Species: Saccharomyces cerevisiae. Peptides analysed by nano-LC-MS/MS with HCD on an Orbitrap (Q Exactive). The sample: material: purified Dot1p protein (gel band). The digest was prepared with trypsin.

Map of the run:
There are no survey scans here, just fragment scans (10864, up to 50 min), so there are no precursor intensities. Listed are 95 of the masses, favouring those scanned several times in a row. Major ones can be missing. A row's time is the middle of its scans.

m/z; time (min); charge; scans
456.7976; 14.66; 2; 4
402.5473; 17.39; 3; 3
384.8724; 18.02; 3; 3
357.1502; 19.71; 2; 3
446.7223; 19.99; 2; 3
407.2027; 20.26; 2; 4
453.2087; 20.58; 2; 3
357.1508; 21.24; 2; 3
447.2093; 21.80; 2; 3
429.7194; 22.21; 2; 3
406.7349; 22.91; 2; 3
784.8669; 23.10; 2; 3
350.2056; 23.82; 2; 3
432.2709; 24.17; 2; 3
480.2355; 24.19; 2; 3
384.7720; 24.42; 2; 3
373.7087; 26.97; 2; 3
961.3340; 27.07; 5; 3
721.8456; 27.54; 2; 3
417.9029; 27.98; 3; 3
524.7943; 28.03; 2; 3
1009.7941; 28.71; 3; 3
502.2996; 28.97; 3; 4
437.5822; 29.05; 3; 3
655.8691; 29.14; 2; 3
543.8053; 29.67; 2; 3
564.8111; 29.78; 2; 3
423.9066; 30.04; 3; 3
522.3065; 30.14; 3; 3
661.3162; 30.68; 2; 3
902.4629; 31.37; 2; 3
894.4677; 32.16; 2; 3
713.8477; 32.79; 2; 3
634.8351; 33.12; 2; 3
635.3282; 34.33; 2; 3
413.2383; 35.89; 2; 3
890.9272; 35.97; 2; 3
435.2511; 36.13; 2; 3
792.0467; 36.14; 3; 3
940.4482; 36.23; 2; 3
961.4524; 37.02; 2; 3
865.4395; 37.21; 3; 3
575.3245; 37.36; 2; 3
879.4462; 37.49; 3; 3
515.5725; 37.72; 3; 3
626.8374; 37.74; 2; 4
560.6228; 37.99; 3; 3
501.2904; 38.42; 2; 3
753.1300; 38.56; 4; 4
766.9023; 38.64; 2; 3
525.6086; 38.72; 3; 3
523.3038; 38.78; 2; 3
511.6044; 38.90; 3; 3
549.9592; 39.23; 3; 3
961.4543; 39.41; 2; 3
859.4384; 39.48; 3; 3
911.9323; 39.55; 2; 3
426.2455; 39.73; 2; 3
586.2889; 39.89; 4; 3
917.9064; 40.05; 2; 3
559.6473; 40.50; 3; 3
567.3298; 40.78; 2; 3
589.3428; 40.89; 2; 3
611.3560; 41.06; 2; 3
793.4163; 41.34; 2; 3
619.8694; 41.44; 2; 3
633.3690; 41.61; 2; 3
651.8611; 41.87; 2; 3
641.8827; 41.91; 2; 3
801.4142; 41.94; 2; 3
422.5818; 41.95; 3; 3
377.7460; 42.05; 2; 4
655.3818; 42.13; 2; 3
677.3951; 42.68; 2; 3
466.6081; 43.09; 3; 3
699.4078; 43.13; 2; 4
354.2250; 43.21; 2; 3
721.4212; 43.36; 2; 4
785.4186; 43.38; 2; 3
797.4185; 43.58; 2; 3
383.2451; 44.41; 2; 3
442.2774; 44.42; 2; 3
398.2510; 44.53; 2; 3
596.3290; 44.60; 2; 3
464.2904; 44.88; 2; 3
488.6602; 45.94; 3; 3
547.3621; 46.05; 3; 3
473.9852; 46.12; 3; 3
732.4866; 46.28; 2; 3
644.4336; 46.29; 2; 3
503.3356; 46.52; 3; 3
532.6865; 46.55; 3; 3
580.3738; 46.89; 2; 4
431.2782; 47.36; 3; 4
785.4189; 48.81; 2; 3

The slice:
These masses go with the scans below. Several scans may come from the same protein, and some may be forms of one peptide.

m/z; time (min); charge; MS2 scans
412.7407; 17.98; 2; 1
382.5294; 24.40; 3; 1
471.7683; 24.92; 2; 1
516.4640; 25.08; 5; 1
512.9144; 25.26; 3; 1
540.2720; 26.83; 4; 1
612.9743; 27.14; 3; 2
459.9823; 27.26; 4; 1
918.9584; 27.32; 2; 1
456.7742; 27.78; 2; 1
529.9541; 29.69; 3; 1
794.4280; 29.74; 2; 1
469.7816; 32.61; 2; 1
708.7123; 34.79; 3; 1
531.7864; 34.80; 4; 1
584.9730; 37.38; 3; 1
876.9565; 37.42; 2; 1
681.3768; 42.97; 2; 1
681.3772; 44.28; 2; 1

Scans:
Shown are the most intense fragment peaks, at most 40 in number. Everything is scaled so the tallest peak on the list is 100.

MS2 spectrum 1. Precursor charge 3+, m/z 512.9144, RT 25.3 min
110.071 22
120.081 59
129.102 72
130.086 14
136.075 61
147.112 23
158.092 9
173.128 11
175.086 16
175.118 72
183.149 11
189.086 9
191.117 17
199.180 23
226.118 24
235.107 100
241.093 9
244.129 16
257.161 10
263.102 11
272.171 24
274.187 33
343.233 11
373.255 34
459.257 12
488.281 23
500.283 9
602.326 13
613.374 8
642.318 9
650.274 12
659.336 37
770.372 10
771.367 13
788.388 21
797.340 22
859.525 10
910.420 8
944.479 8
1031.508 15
Peak identities: {"y_1": 175.118, "y_2": 274.187, "y_3": 373.255, "y_4": 488.281, "y_5": 602.326, "y_7": 788.388, "y_9": 944.479, "y_10": 1031.508, "b_2": 263.102, "b_6": 650.274, "y_1-NH3": 158.092, "y_2-NH3": 257.161, "y_6-NH3": 642.318, "y_7-H2O": 770.372, "y_7-NH3": 771.367, "a_2": 235.107, "DK internal": 244.129, "immonium F": 120.081}
Sequence: DFDKSGVEGNDVVR [0.99]

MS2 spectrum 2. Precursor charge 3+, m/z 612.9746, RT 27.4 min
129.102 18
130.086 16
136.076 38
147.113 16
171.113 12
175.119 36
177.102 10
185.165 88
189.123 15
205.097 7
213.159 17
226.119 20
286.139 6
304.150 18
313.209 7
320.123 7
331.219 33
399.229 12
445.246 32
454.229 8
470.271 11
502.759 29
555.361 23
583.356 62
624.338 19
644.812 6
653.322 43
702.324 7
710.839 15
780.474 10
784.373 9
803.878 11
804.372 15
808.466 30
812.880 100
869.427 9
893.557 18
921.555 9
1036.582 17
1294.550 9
Peak identities: {"y_1": 175.119, "y_2": 331.219, "y_7++": 445.246, "y_8++": 502.759, "y_11++": 653.322, "y_12++": 710.839, "y_13++": 784.373, "y_14++": 812.880, "y_15++": 869.427, "b_2": 213.159, "y_2-H2O": 313.209, "y_11-NH3++": 644.812, "y_12-NH3++": 702.324, "y_14-H2O++": 803.878, "y_14-NH3++": 804.372, "a_2": 185.165, "IG internal": 171.113, "GF-CO internal": 177.102, "GF internal": 205.097, "GFD internal": 320.123}
Sequence: VIGFDSVDDESKVDRR [0.99]

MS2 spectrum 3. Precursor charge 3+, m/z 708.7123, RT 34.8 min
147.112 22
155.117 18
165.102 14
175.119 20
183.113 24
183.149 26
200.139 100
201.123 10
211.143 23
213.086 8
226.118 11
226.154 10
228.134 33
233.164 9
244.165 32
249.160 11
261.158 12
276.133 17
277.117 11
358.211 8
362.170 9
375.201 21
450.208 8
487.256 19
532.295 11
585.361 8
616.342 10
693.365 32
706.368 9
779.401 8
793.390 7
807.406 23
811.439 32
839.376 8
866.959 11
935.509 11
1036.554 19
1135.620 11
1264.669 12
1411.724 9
Peak identities: {"y_1": 147.112, "y_2": 244.165, "y_6": 693.365, "y_7": 807.406, "y_8": 935.509, "y_9": 1036.554, "y_10": 1135.620, "y_11": 1264.669, "y_12": 1411.724, "y_12++": 706.368, "y_14++": 811.439, "b_2": 228.134, "b_3": 375.201, "y_2-H2O": 226.154, "y_4-NH3++": 226.118, "y_15-NH3++": 866.959, "a_2": 200.139, "VT-H2O internal": 183.113, "PL-CO internal": 183.149, "VT internal": 201.123, "PL internal": 211.143, "LF-CO internal": 233.164, "LF internal": 261.158, "FQ internal": 276.133, "FE internal": 277.117, "PLF internal": 358.211, "PQSH internal": 450.208, "PLFE internal": 487.256}
Sequence: NLFQPLFEVTKNPQSHPK [0.99]

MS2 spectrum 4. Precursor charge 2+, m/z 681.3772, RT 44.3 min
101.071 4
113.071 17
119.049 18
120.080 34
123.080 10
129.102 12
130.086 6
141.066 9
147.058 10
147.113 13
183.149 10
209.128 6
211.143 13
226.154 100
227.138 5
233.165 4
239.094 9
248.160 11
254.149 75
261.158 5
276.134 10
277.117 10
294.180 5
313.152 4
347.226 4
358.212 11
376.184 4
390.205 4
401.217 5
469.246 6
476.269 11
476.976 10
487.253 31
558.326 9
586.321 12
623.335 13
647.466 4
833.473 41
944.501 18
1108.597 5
Peak identities: {"y_1": 147.113, "y_2": 248.160, "y_3": 347.226, "y_4": 476.269, "y_5": 623.335, "y_7": 833.473, "y_9": 1108.597, "b_1": 141.066, "b_2": 254.149, "b_3": 401.217, "y_1-H2O": 129.102, "y_1-NH3": 130.086, "y_8-NH3": 944.501, "a_1": 113.071, "a_2": 226.154, "PL-CO internal": 183.149, "PL internal": 211.143, "LF-CO internal": 233.165, "LF internal": 261.158, "FQ internal": 276.134, "FE internal": 277.117, "PLF internal": 358.212, "FEV internal": 376.184, "PLFE internal": 487.253, "PLFEV internal": 586.321, "immonium Q": 101.071, "immonium F": 120.080}
Sequence: (+26.02)-NLFQPLFEVTK [0.85]

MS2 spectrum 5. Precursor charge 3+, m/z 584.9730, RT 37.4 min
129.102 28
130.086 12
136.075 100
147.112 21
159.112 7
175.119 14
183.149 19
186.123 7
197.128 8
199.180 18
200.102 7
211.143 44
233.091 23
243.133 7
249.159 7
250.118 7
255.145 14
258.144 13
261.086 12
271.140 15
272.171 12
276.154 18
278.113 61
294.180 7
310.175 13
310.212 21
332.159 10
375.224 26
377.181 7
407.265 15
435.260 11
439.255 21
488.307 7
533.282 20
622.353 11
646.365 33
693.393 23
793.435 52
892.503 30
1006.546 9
Peak identities: {"y_1": 147.112, "y_2": 310.175, "y_5": 622.353, "y_6": 693.393, "y_1-H2O": 129.102, "y_1-NH3": 130.086, "b_4-H2O": 435.260, "SVA internal": 258.144, "AAQ internal": 271.140, "immonium Y": 136.075}
Sequence: EPLIEEYSVAAQIYK [0.90]

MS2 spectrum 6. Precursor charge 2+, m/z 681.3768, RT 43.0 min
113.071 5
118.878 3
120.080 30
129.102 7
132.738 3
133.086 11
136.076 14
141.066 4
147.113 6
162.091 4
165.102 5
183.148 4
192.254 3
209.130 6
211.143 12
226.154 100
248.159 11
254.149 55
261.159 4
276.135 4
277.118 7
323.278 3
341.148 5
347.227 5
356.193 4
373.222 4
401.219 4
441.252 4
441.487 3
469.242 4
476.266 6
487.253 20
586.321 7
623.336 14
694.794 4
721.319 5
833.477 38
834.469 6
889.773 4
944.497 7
Same precursor as scan 4. Shared peaks include that scan's b_2, b_3, y_1, y_2, y_3, y_4, y_5 and y_7.
Peak identities: {"y_1": 147.113, "y_2": 248.159, "y_3": 347.227, "y_4": 476.266, "y_5": 623.336, "y_7": 833.477, "b_1": 141.066, "b_2": 254.149, "b_3": 401.219, "y_1-H2O": 129.102, "y_8-NH3": 944.497, "a_1": 113.071, "a_2": 226.154, "a_3": 373.222, "PL-CO internal": 183.148, "PL internal": 211.143, "LF internal": 261.159, "FQ internal": 276.135, "FE internal": 277.118, "PLFE internal": 487.253, "PLFEV internal": 586.321, "immonium F": 120.080}
Sequence: (+26.02)-NLFQPLFEVTK [0.90]

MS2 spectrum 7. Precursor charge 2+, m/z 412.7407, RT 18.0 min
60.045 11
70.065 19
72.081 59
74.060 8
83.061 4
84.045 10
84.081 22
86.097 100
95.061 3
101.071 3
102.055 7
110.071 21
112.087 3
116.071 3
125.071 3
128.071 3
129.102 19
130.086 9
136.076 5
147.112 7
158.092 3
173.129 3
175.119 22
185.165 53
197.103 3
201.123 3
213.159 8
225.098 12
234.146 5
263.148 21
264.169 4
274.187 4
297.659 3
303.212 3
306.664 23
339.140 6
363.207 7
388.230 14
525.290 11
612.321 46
Peak identities: {"y_1": 175.119, "y_2": 274.187, "y_3": 388.230, "y_4": 525.290, "y_4++": 263.148, "y_5": 612.321, "y_5++": 306.664, "y_6++": 363.207, "b_2": 213.159, "y_1-NH3": 158.092, "y_5-H2O++": 297.659, "a_2": 185.165, "IS-CO internal": 173.129, "SH-CO internal": 197.103, "IS internal": 201.123, "SH internal": 225.098, "SHN internal": 339.140, "immonium S": 60.045, "immonium V": 72.081, "immonium L/I": 86.097, "immonium H": 110.071, "immonium R-NH3": 112.087}
Sequence: VISHNVR [0.99]

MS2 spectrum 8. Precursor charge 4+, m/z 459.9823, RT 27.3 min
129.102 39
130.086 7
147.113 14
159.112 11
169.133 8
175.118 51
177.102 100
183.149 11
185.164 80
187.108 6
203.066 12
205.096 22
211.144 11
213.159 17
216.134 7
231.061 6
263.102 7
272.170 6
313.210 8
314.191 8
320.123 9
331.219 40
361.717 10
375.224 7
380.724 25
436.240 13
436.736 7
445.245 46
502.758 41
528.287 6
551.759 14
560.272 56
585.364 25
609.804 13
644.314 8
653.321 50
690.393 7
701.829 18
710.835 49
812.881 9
The same neutral mass as scan 2, in a different charge state and at about the same time. Shared peaks include that scan's b_2, y_1, y_2, y_7++, y_8++, y_11++, y_12++ and y_14++.
Peak identities: {"y_1": 175.118, "y_2": 331.219, "y_6++": 380.724, "y_7++": 445.245, "y_8++": 502.758, "y_9++": 560.272, "y_10++": 609.804, "y_11++": 653.321, "y_12++": 710.835, "y_14++": 812.881, "b_2": 213.159, "y_2-H2O": 313.210, "y_2-NH3": 314.191, "y_4-NH3": 528.287, "y_7-H2O++": 436.240, "y_7-NH3++": 436.736, "y_9-NH3++": 551.759, "y_11-H2O++": 644.314, "y_12-H2O++": 701.829, "a_2": 185.164, "SV-CO internal": 159.112, "GF-CO internal": 177.102, "SV internal": 187.108, "DS internal": 203.066, "GF internal": 205.096, "SK internal": 216.134, "DD internal": 231.061, "FD internal": 263.102, "GFD internal": 320.123}
Sequence: VIGFDSVDDESKVDRR [0.99]

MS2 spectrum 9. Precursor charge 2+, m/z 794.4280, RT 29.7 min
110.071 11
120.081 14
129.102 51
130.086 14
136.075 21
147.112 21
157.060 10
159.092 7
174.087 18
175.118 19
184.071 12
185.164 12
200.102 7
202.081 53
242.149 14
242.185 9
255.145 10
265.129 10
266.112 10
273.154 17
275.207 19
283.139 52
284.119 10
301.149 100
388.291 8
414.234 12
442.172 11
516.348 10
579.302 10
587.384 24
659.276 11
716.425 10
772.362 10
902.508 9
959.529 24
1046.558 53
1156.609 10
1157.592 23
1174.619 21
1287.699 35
Peak identities: {"y_1": 147.112, "y_2": 275.207, "y_3": 388.291, "y_4": 516.348, "y_5": 587.384, "y_6": 716.425, "y_7": 902.508, "y_8": 959.529, "y_9": 1046.558, "y_10": 1174.619, "y_11": 1287.699, "b_2": 202.081, "b_3": 301.149, "b_4": 414.234, "y_1-H2O": 129.102, "y_1-NH3": 130.086, "y_10-H2O": 1156.609, "y_10-NH3": 1157.592, "y_10-NH3++": 579.302, "b_2-H2O": 184.071, "b_3-H2O": 283.139, "a_2": 174.087, "a_3": 273.154, "AQ internal": 200.102, "LQ internal": 242.149, "IK internal": 242.185, "immonium W": 159.092}
Sequence: NSVLQSGWEAQIKK [0.99]

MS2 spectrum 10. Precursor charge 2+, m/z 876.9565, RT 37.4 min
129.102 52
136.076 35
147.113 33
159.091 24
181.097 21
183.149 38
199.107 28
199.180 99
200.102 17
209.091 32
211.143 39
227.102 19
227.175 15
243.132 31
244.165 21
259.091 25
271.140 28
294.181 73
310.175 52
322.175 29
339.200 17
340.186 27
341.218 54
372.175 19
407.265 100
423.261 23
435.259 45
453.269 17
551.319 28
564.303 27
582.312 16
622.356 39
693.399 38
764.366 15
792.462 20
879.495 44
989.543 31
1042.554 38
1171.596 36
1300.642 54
The same neutral mass as scan 5, at another charge and at about the same time. Recurring here: that scan's y_1, y_2, y_5 and y_6.
Peak identities: {"y_1": 147.113, "y_2": 310.175, "y_3": 423.261, "y_4": 551.319, "y_5": 622.356, "y_6": 693.399, "y_7": 792.462, "y_8": 879.495, "y_9": 1042.554, "y_10": 1171.596, "y_11": 1300.642, "b_2": 227.102, "b_3": 340.186, "b_4": 453.269, "b_5": 582.312, "y_1-H2O": 129.102, "b_2-H2O": 209.091, "b_3-H2O": 322.175, "b_4-H2O": 435.259, "b_5-H2O": 564.303, "a_2": 199.107, "PL-CO internal": 183.149, "LI-CO internal": 199.180, "AQ internal": 200.102, "PL internal": 211.143, "LI internal": 227.175, "IE internal": 243.132, "EE internal": 259.091, "AAQ internal": 271.140, "IEE internal": 372.175, "immonium Y": 136.076}
Sequence: EPLIEEYSVAAQIYK [0.99]

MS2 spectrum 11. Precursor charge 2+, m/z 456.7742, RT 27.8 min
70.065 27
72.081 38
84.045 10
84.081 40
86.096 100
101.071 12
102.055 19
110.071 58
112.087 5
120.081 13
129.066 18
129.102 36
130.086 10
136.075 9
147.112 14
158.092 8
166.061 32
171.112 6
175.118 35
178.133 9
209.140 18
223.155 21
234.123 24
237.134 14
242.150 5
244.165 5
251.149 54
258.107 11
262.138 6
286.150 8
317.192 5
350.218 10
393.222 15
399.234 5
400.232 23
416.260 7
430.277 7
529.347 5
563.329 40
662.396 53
Peak identities: {"y_1": 175.118, "y_3": 416.260, "y_4": 563.329, "y_5": 662.396, "y_6++": 400.232, "b_2": 251.149, "b_3": 350.218, "y_1-NH3": 158.092, "y_2-NH3": 286.150, "y_3-NH3": 399.234, "a_2": 223.155, "HV-CO internal": 209.140, "HV internal": 237.134, "LQ internal": 242.150, "immonium V": 72.081, "immonium Q-NH3": 84.045, "immonium L/I": 86.096, "immonium Q": 101.071, "immonium H": 110.071, "immonium R-NH3": 112.087, "immonium F": 120.081}
Sequence: LHVFLQR [0.99]

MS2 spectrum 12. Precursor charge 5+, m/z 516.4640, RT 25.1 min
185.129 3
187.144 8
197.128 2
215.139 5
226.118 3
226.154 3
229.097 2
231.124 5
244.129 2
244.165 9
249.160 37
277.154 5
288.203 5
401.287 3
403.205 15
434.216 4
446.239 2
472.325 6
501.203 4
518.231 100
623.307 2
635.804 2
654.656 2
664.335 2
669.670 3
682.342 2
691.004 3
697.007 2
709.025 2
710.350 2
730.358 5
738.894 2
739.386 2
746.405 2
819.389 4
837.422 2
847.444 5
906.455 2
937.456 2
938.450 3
Peak identities: none made
Sequence: unknown

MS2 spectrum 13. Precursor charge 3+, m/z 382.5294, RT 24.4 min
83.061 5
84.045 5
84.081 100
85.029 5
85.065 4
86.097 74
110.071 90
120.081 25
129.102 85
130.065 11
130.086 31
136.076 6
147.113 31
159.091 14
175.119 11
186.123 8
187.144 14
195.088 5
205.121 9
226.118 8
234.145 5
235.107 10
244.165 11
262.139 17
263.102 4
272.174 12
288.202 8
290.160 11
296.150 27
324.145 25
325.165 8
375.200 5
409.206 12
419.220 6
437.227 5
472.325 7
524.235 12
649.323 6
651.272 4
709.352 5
Peak identities: {"y_1": 147.113, "y_2": 262.139, "y_3": 409.206, "y_4": 524.235, "y_6": 709.352, "b_2": 324.145, "b_3": 437.227, "y_1-H2O": 129.102, "y_1-NH3": 130.086, "b_3-H2O": 419.220, "a_2": 296.150, "GK internal": 186.123, "DF-CO internal": 235.107, "DF internal": 263.102, "immonium K-NH3": 84.081, "immonium L/I": 86.097, "immonium H": 110.071, "immonium F": 120.081, "immonium W": 159.091}
Sequence: HWIGKDFDK [0.99]

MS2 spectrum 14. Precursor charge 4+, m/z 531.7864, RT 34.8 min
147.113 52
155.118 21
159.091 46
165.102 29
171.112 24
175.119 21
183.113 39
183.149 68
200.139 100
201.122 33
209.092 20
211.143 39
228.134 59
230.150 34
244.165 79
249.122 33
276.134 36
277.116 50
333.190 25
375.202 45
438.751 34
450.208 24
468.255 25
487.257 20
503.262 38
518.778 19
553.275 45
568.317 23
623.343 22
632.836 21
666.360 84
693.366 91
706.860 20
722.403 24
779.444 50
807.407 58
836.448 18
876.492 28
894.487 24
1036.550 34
The same neutral mass as scan 3, in a different charge state and at about the same time. Recurring here: that scan's b_2, b_3, y_1, y_2, y_6, y_7 and y_9.
Peak identities: {"y_1": 147.113, "y_2": 244.165, "y_4": 468.255, "y_6": 693.366, "y_7": 807.407, "y_9": 1036.550, "y_9++": 518.778, "y_10++": 568.317, "y_11++": 632.836, "b_2": 228.134, "b_3": 375.202, "b_4": 503.262, "a_2": 200.139, "VT-H2O internal": 183.113, "PL-CO internal": 183.149, "VT internal": 201.122, "PL internal": 211.143, "TK internal": 230.150, "FE-CO internal": 249.122, "FQ internal": 276.134, "FE internal": 277.116, "PQSH internal": 450.208, "PLFE internal": 487.257}
Sequence: NLFQPLFEVTKNPQSHPK [0.99]

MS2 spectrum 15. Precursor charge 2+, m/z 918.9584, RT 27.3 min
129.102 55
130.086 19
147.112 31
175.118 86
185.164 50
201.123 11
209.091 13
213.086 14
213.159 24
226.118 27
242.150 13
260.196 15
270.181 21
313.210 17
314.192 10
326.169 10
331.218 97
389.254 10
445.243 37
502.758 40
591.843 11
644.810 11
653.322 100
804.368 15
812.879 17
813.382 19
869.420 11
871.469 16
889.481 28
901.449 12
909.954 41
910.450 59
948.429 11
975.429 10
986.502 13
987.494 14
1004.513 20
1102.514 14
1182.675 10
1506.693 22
The same neutral mass as scan 2, in a different charge state and at about the same time. The peaks in common include scan 2's b_2, y_1, y_2, y_8++, y_11++, y_14++ and y_15++.
Peak identities: {"y_1": 175.118, "y_2": 331.218, "y_7": 889.481, "y_8": 1004.513, "y_8++": 502.758, "y_11++": 653.322, "y_14++": 812.879, "y_15++": 869.420, "b_2": 213.159, "b_3": 270.181, "b_9": 948.429, "b_14": 1506.693, "y_2-H2O": 313.210, "y_2-NH3": 314.192, "y_7-H2O": 871.469, "y_8-H2O": 986.502, "y_9-NH3": 1102.514, "y_11-NH3++": 644.810, "y_14-NH3++": 804.368, "a_2": 185.164, "p-H2O++": 909.954, "p-NH3++": 910.450, "y_14++ 13C": 813.382}
Sequence: VIGFDSVDDESKVDRR [0.99]

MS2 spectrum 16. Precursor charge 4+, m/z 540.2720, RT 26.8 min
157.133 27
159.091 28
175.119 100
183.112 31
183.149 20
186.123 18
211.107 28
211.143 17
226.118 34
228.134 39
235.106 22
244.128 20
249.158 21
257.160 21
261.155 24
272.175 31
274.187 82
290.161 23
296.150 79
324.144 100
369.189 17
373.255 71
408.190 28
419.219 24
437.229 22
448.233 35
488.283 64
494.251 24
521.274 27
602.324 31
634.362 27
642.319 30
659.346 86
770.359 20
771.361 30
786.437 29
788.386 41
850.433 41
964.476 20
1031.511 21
Compared with scan 1, the neutral mass is about 621.34 Da heavier. The peaks in common include that scan's y_1, y_2, y_3, y_4, y_5, y_7 and y_10.
Peak identities: {"y_1": 175.119, "y_2": 274.187, "y_3": 373.255, "y_4": 488.283, "y_5": 602.324, "y_6": 659.346, "y_7": 788.386, "y_10": 1031.511, "b_2": 324.144, "b_3": 437.229, "b_4": 494.251, "b_6++": 369.189, "y_2-NH3": 257.160, "y_6-NH3": 642.319, "y_7-NH3": 771.361, "b_3-H2O": 419.219, "b_14-NH3++": 770.359, "a_2": 296.150, "GK internal": 186.123, "KD internal": 244.128, "immonium W": 159.091}
Sequence: HWIGKDFDKSGVEGNDVVR [0.99]

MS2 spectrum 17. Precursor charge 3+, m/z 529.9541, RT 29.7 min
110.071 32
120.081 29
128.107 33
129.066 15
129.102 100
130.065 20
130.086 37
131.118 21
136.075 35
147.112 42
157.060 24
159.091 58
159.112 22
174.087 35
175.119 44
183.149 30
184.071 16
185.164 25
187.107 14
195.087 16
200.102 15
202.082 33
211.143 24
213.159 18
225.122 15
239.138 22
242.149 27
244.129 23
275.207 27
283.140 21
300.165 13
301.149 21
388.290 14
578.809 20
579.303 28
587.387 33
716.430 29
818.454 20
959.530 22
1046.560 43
The same neutral mass as scan 9, in a different charge state and at about the same time. Recurring here: that scan's b_3, y_1, y_2, y_3, y_5, y_6, y_8 and y_9.
Peak identities: {"y_1": 147.112, "y_2": 275.207, "y_3": 388.290, "y_5": 587.387, "y_6": 716.430, "y_8": 959.530, "y_9": 1046.560, "b_2": 202.082, "b_3": 301.149, "y_1-H2O": 129.102, "y_1-NH3": 130.086, "y_10-H2O++": 578.809, "y_10-NH3++": 579.303, "b_2-H2O": 184.071, "b_3-H2O": 283.140, "a_2": 174.087, "SV-CO internal": 159.112, "VL-CO internal": 185.164, "SV internal": 187.107, "AQ internal": 200.102, "VL internal": 213.159, "LQ internal": 242.149, "immonium W": 159.091}
Sequence: NSVLQSGWEAQIKK [0.99]

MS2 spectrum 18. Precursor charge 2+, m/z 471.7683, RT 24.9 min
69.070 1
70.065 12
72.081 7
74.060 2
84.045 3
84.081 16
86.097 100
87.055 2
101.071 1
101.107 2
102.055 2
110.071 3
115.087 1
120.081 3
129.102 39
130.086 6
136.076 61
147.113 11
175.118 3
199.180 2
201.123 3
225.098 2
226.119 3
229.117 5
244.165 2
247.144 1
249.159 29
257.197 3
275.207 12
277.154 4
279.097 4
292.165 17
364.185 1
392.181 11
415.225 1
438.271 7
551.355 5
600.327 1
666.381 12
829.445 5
Peak identities: {"y_1": 147.113, "y_2": 275.207, "y_3": 438.271, "y_4": 551.355, "y_5": 666.381, "y_6": 829.445, "y_6++": 415.225, "b_2": 277.154, "b_3": 392.181, "y_1-H2O": 129.102, "y_1-NH3": 130.086, "y_2-H2O": 257.197, "a_2": 249.159, "a_3": 364.185, "DI-CO internal": 201.123, "DI internal": 229.117, "YD internal": 279.097, "YK internal": 292.165, "immonium K-NH3": 84.081, "immonium L/I": 86.097, "immonium K": 101.107, "immonium Y": 136.076}
Sequence: LYDIYKK [0.99]

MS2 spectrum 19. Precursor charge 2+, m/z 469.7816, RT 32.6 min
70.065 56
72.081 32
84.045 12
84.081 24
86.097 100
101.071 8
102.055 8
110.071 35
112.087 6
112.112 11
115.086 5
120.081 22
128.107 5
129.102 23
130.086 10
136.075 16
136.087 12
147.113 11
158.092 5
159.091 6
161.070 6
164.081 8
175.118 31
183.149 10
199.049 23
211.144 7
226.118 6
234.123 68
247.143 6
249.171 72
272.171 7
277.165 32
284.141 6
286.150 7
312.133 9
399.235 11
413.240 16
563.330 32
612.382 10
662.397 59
Peak identities: {"y_1": 175.118, "y_4": 563.330, "y_5": 662.397, "b_2": 277.165, "y_1-NH3": 158.092, "y_2-NH3": 286.150, "y_3-NH3": 399.235, "a_1": 112.112, "a_2": 249.171, "VF internal": 247.143, "immonium V": 72.081, "immonium Q-NH3": 84.045, "immonium L/I": 86.097, "immonium Q": 101.071, "immonium H": 110.071, "immonium R-NH3": 112.087, "immonium F": 120.081}
Sequence: (+26.02)-LHVFLQR [0.45]

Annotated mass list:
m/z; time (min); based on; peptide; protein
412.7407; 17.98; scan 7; VISHNVR; AMD1
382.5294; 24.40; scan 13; HWIGKDFDK; AMD1
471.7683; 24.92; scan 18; LYDIYKK; AMD1
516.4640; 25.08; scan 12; unknown; -
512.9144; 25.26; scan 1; DFDKSGVEGNDVVR; AMD1
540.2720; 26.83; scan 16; HWIGKDFDKSGVEGNDVVR; AMD1
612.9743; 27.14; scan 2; VIGFDSVDDESKVDRR; AMD1
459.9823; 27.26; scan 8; VIGFDSVDDESKVDRR; AMD1
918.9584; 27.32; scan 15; VIGFDSVDDESKVDRR; AMD1
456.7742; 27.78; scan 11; LHVFLQR; AMD1
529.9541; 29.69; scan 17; NSVLQSGWEAQIKK; AMD1
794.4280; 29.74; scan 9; NSVLQSGWEAQIKK; AMD1
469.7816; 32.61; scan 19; (+26.02)-LHVFLQR (only a guess); AMD1, if the peptide is right
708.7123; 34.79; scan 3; NLFQPLFEVTKNPQSHPK; AMD1
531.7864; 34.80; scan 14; NLFQPLFEVTKNPQSHPK; AMD1
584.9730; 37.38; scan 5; EPLIEEYSVAAQIYK; AMD1
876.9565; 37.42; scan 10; EPLIEEYSVAAQIYK; AMD1
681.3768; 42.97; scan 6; (+26.02)-NLFQPLFEVTK; AMD1
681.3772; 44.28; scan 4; (+26.02)-NLFQPLFEVTK; AMD1

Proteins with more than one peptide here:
- Scans 1, 2, 3, 4, 5, 6, 7, 8, 9, 10, 11, 13, 14, 15, 16, 17 and 18: 11 peptides of AMP deaminase (AMD1, P15274). These scans cover residues 507-513, 521-527, 540-580, 717-731 and 743-775 of its 810 residues. Scan 19 may belong here too.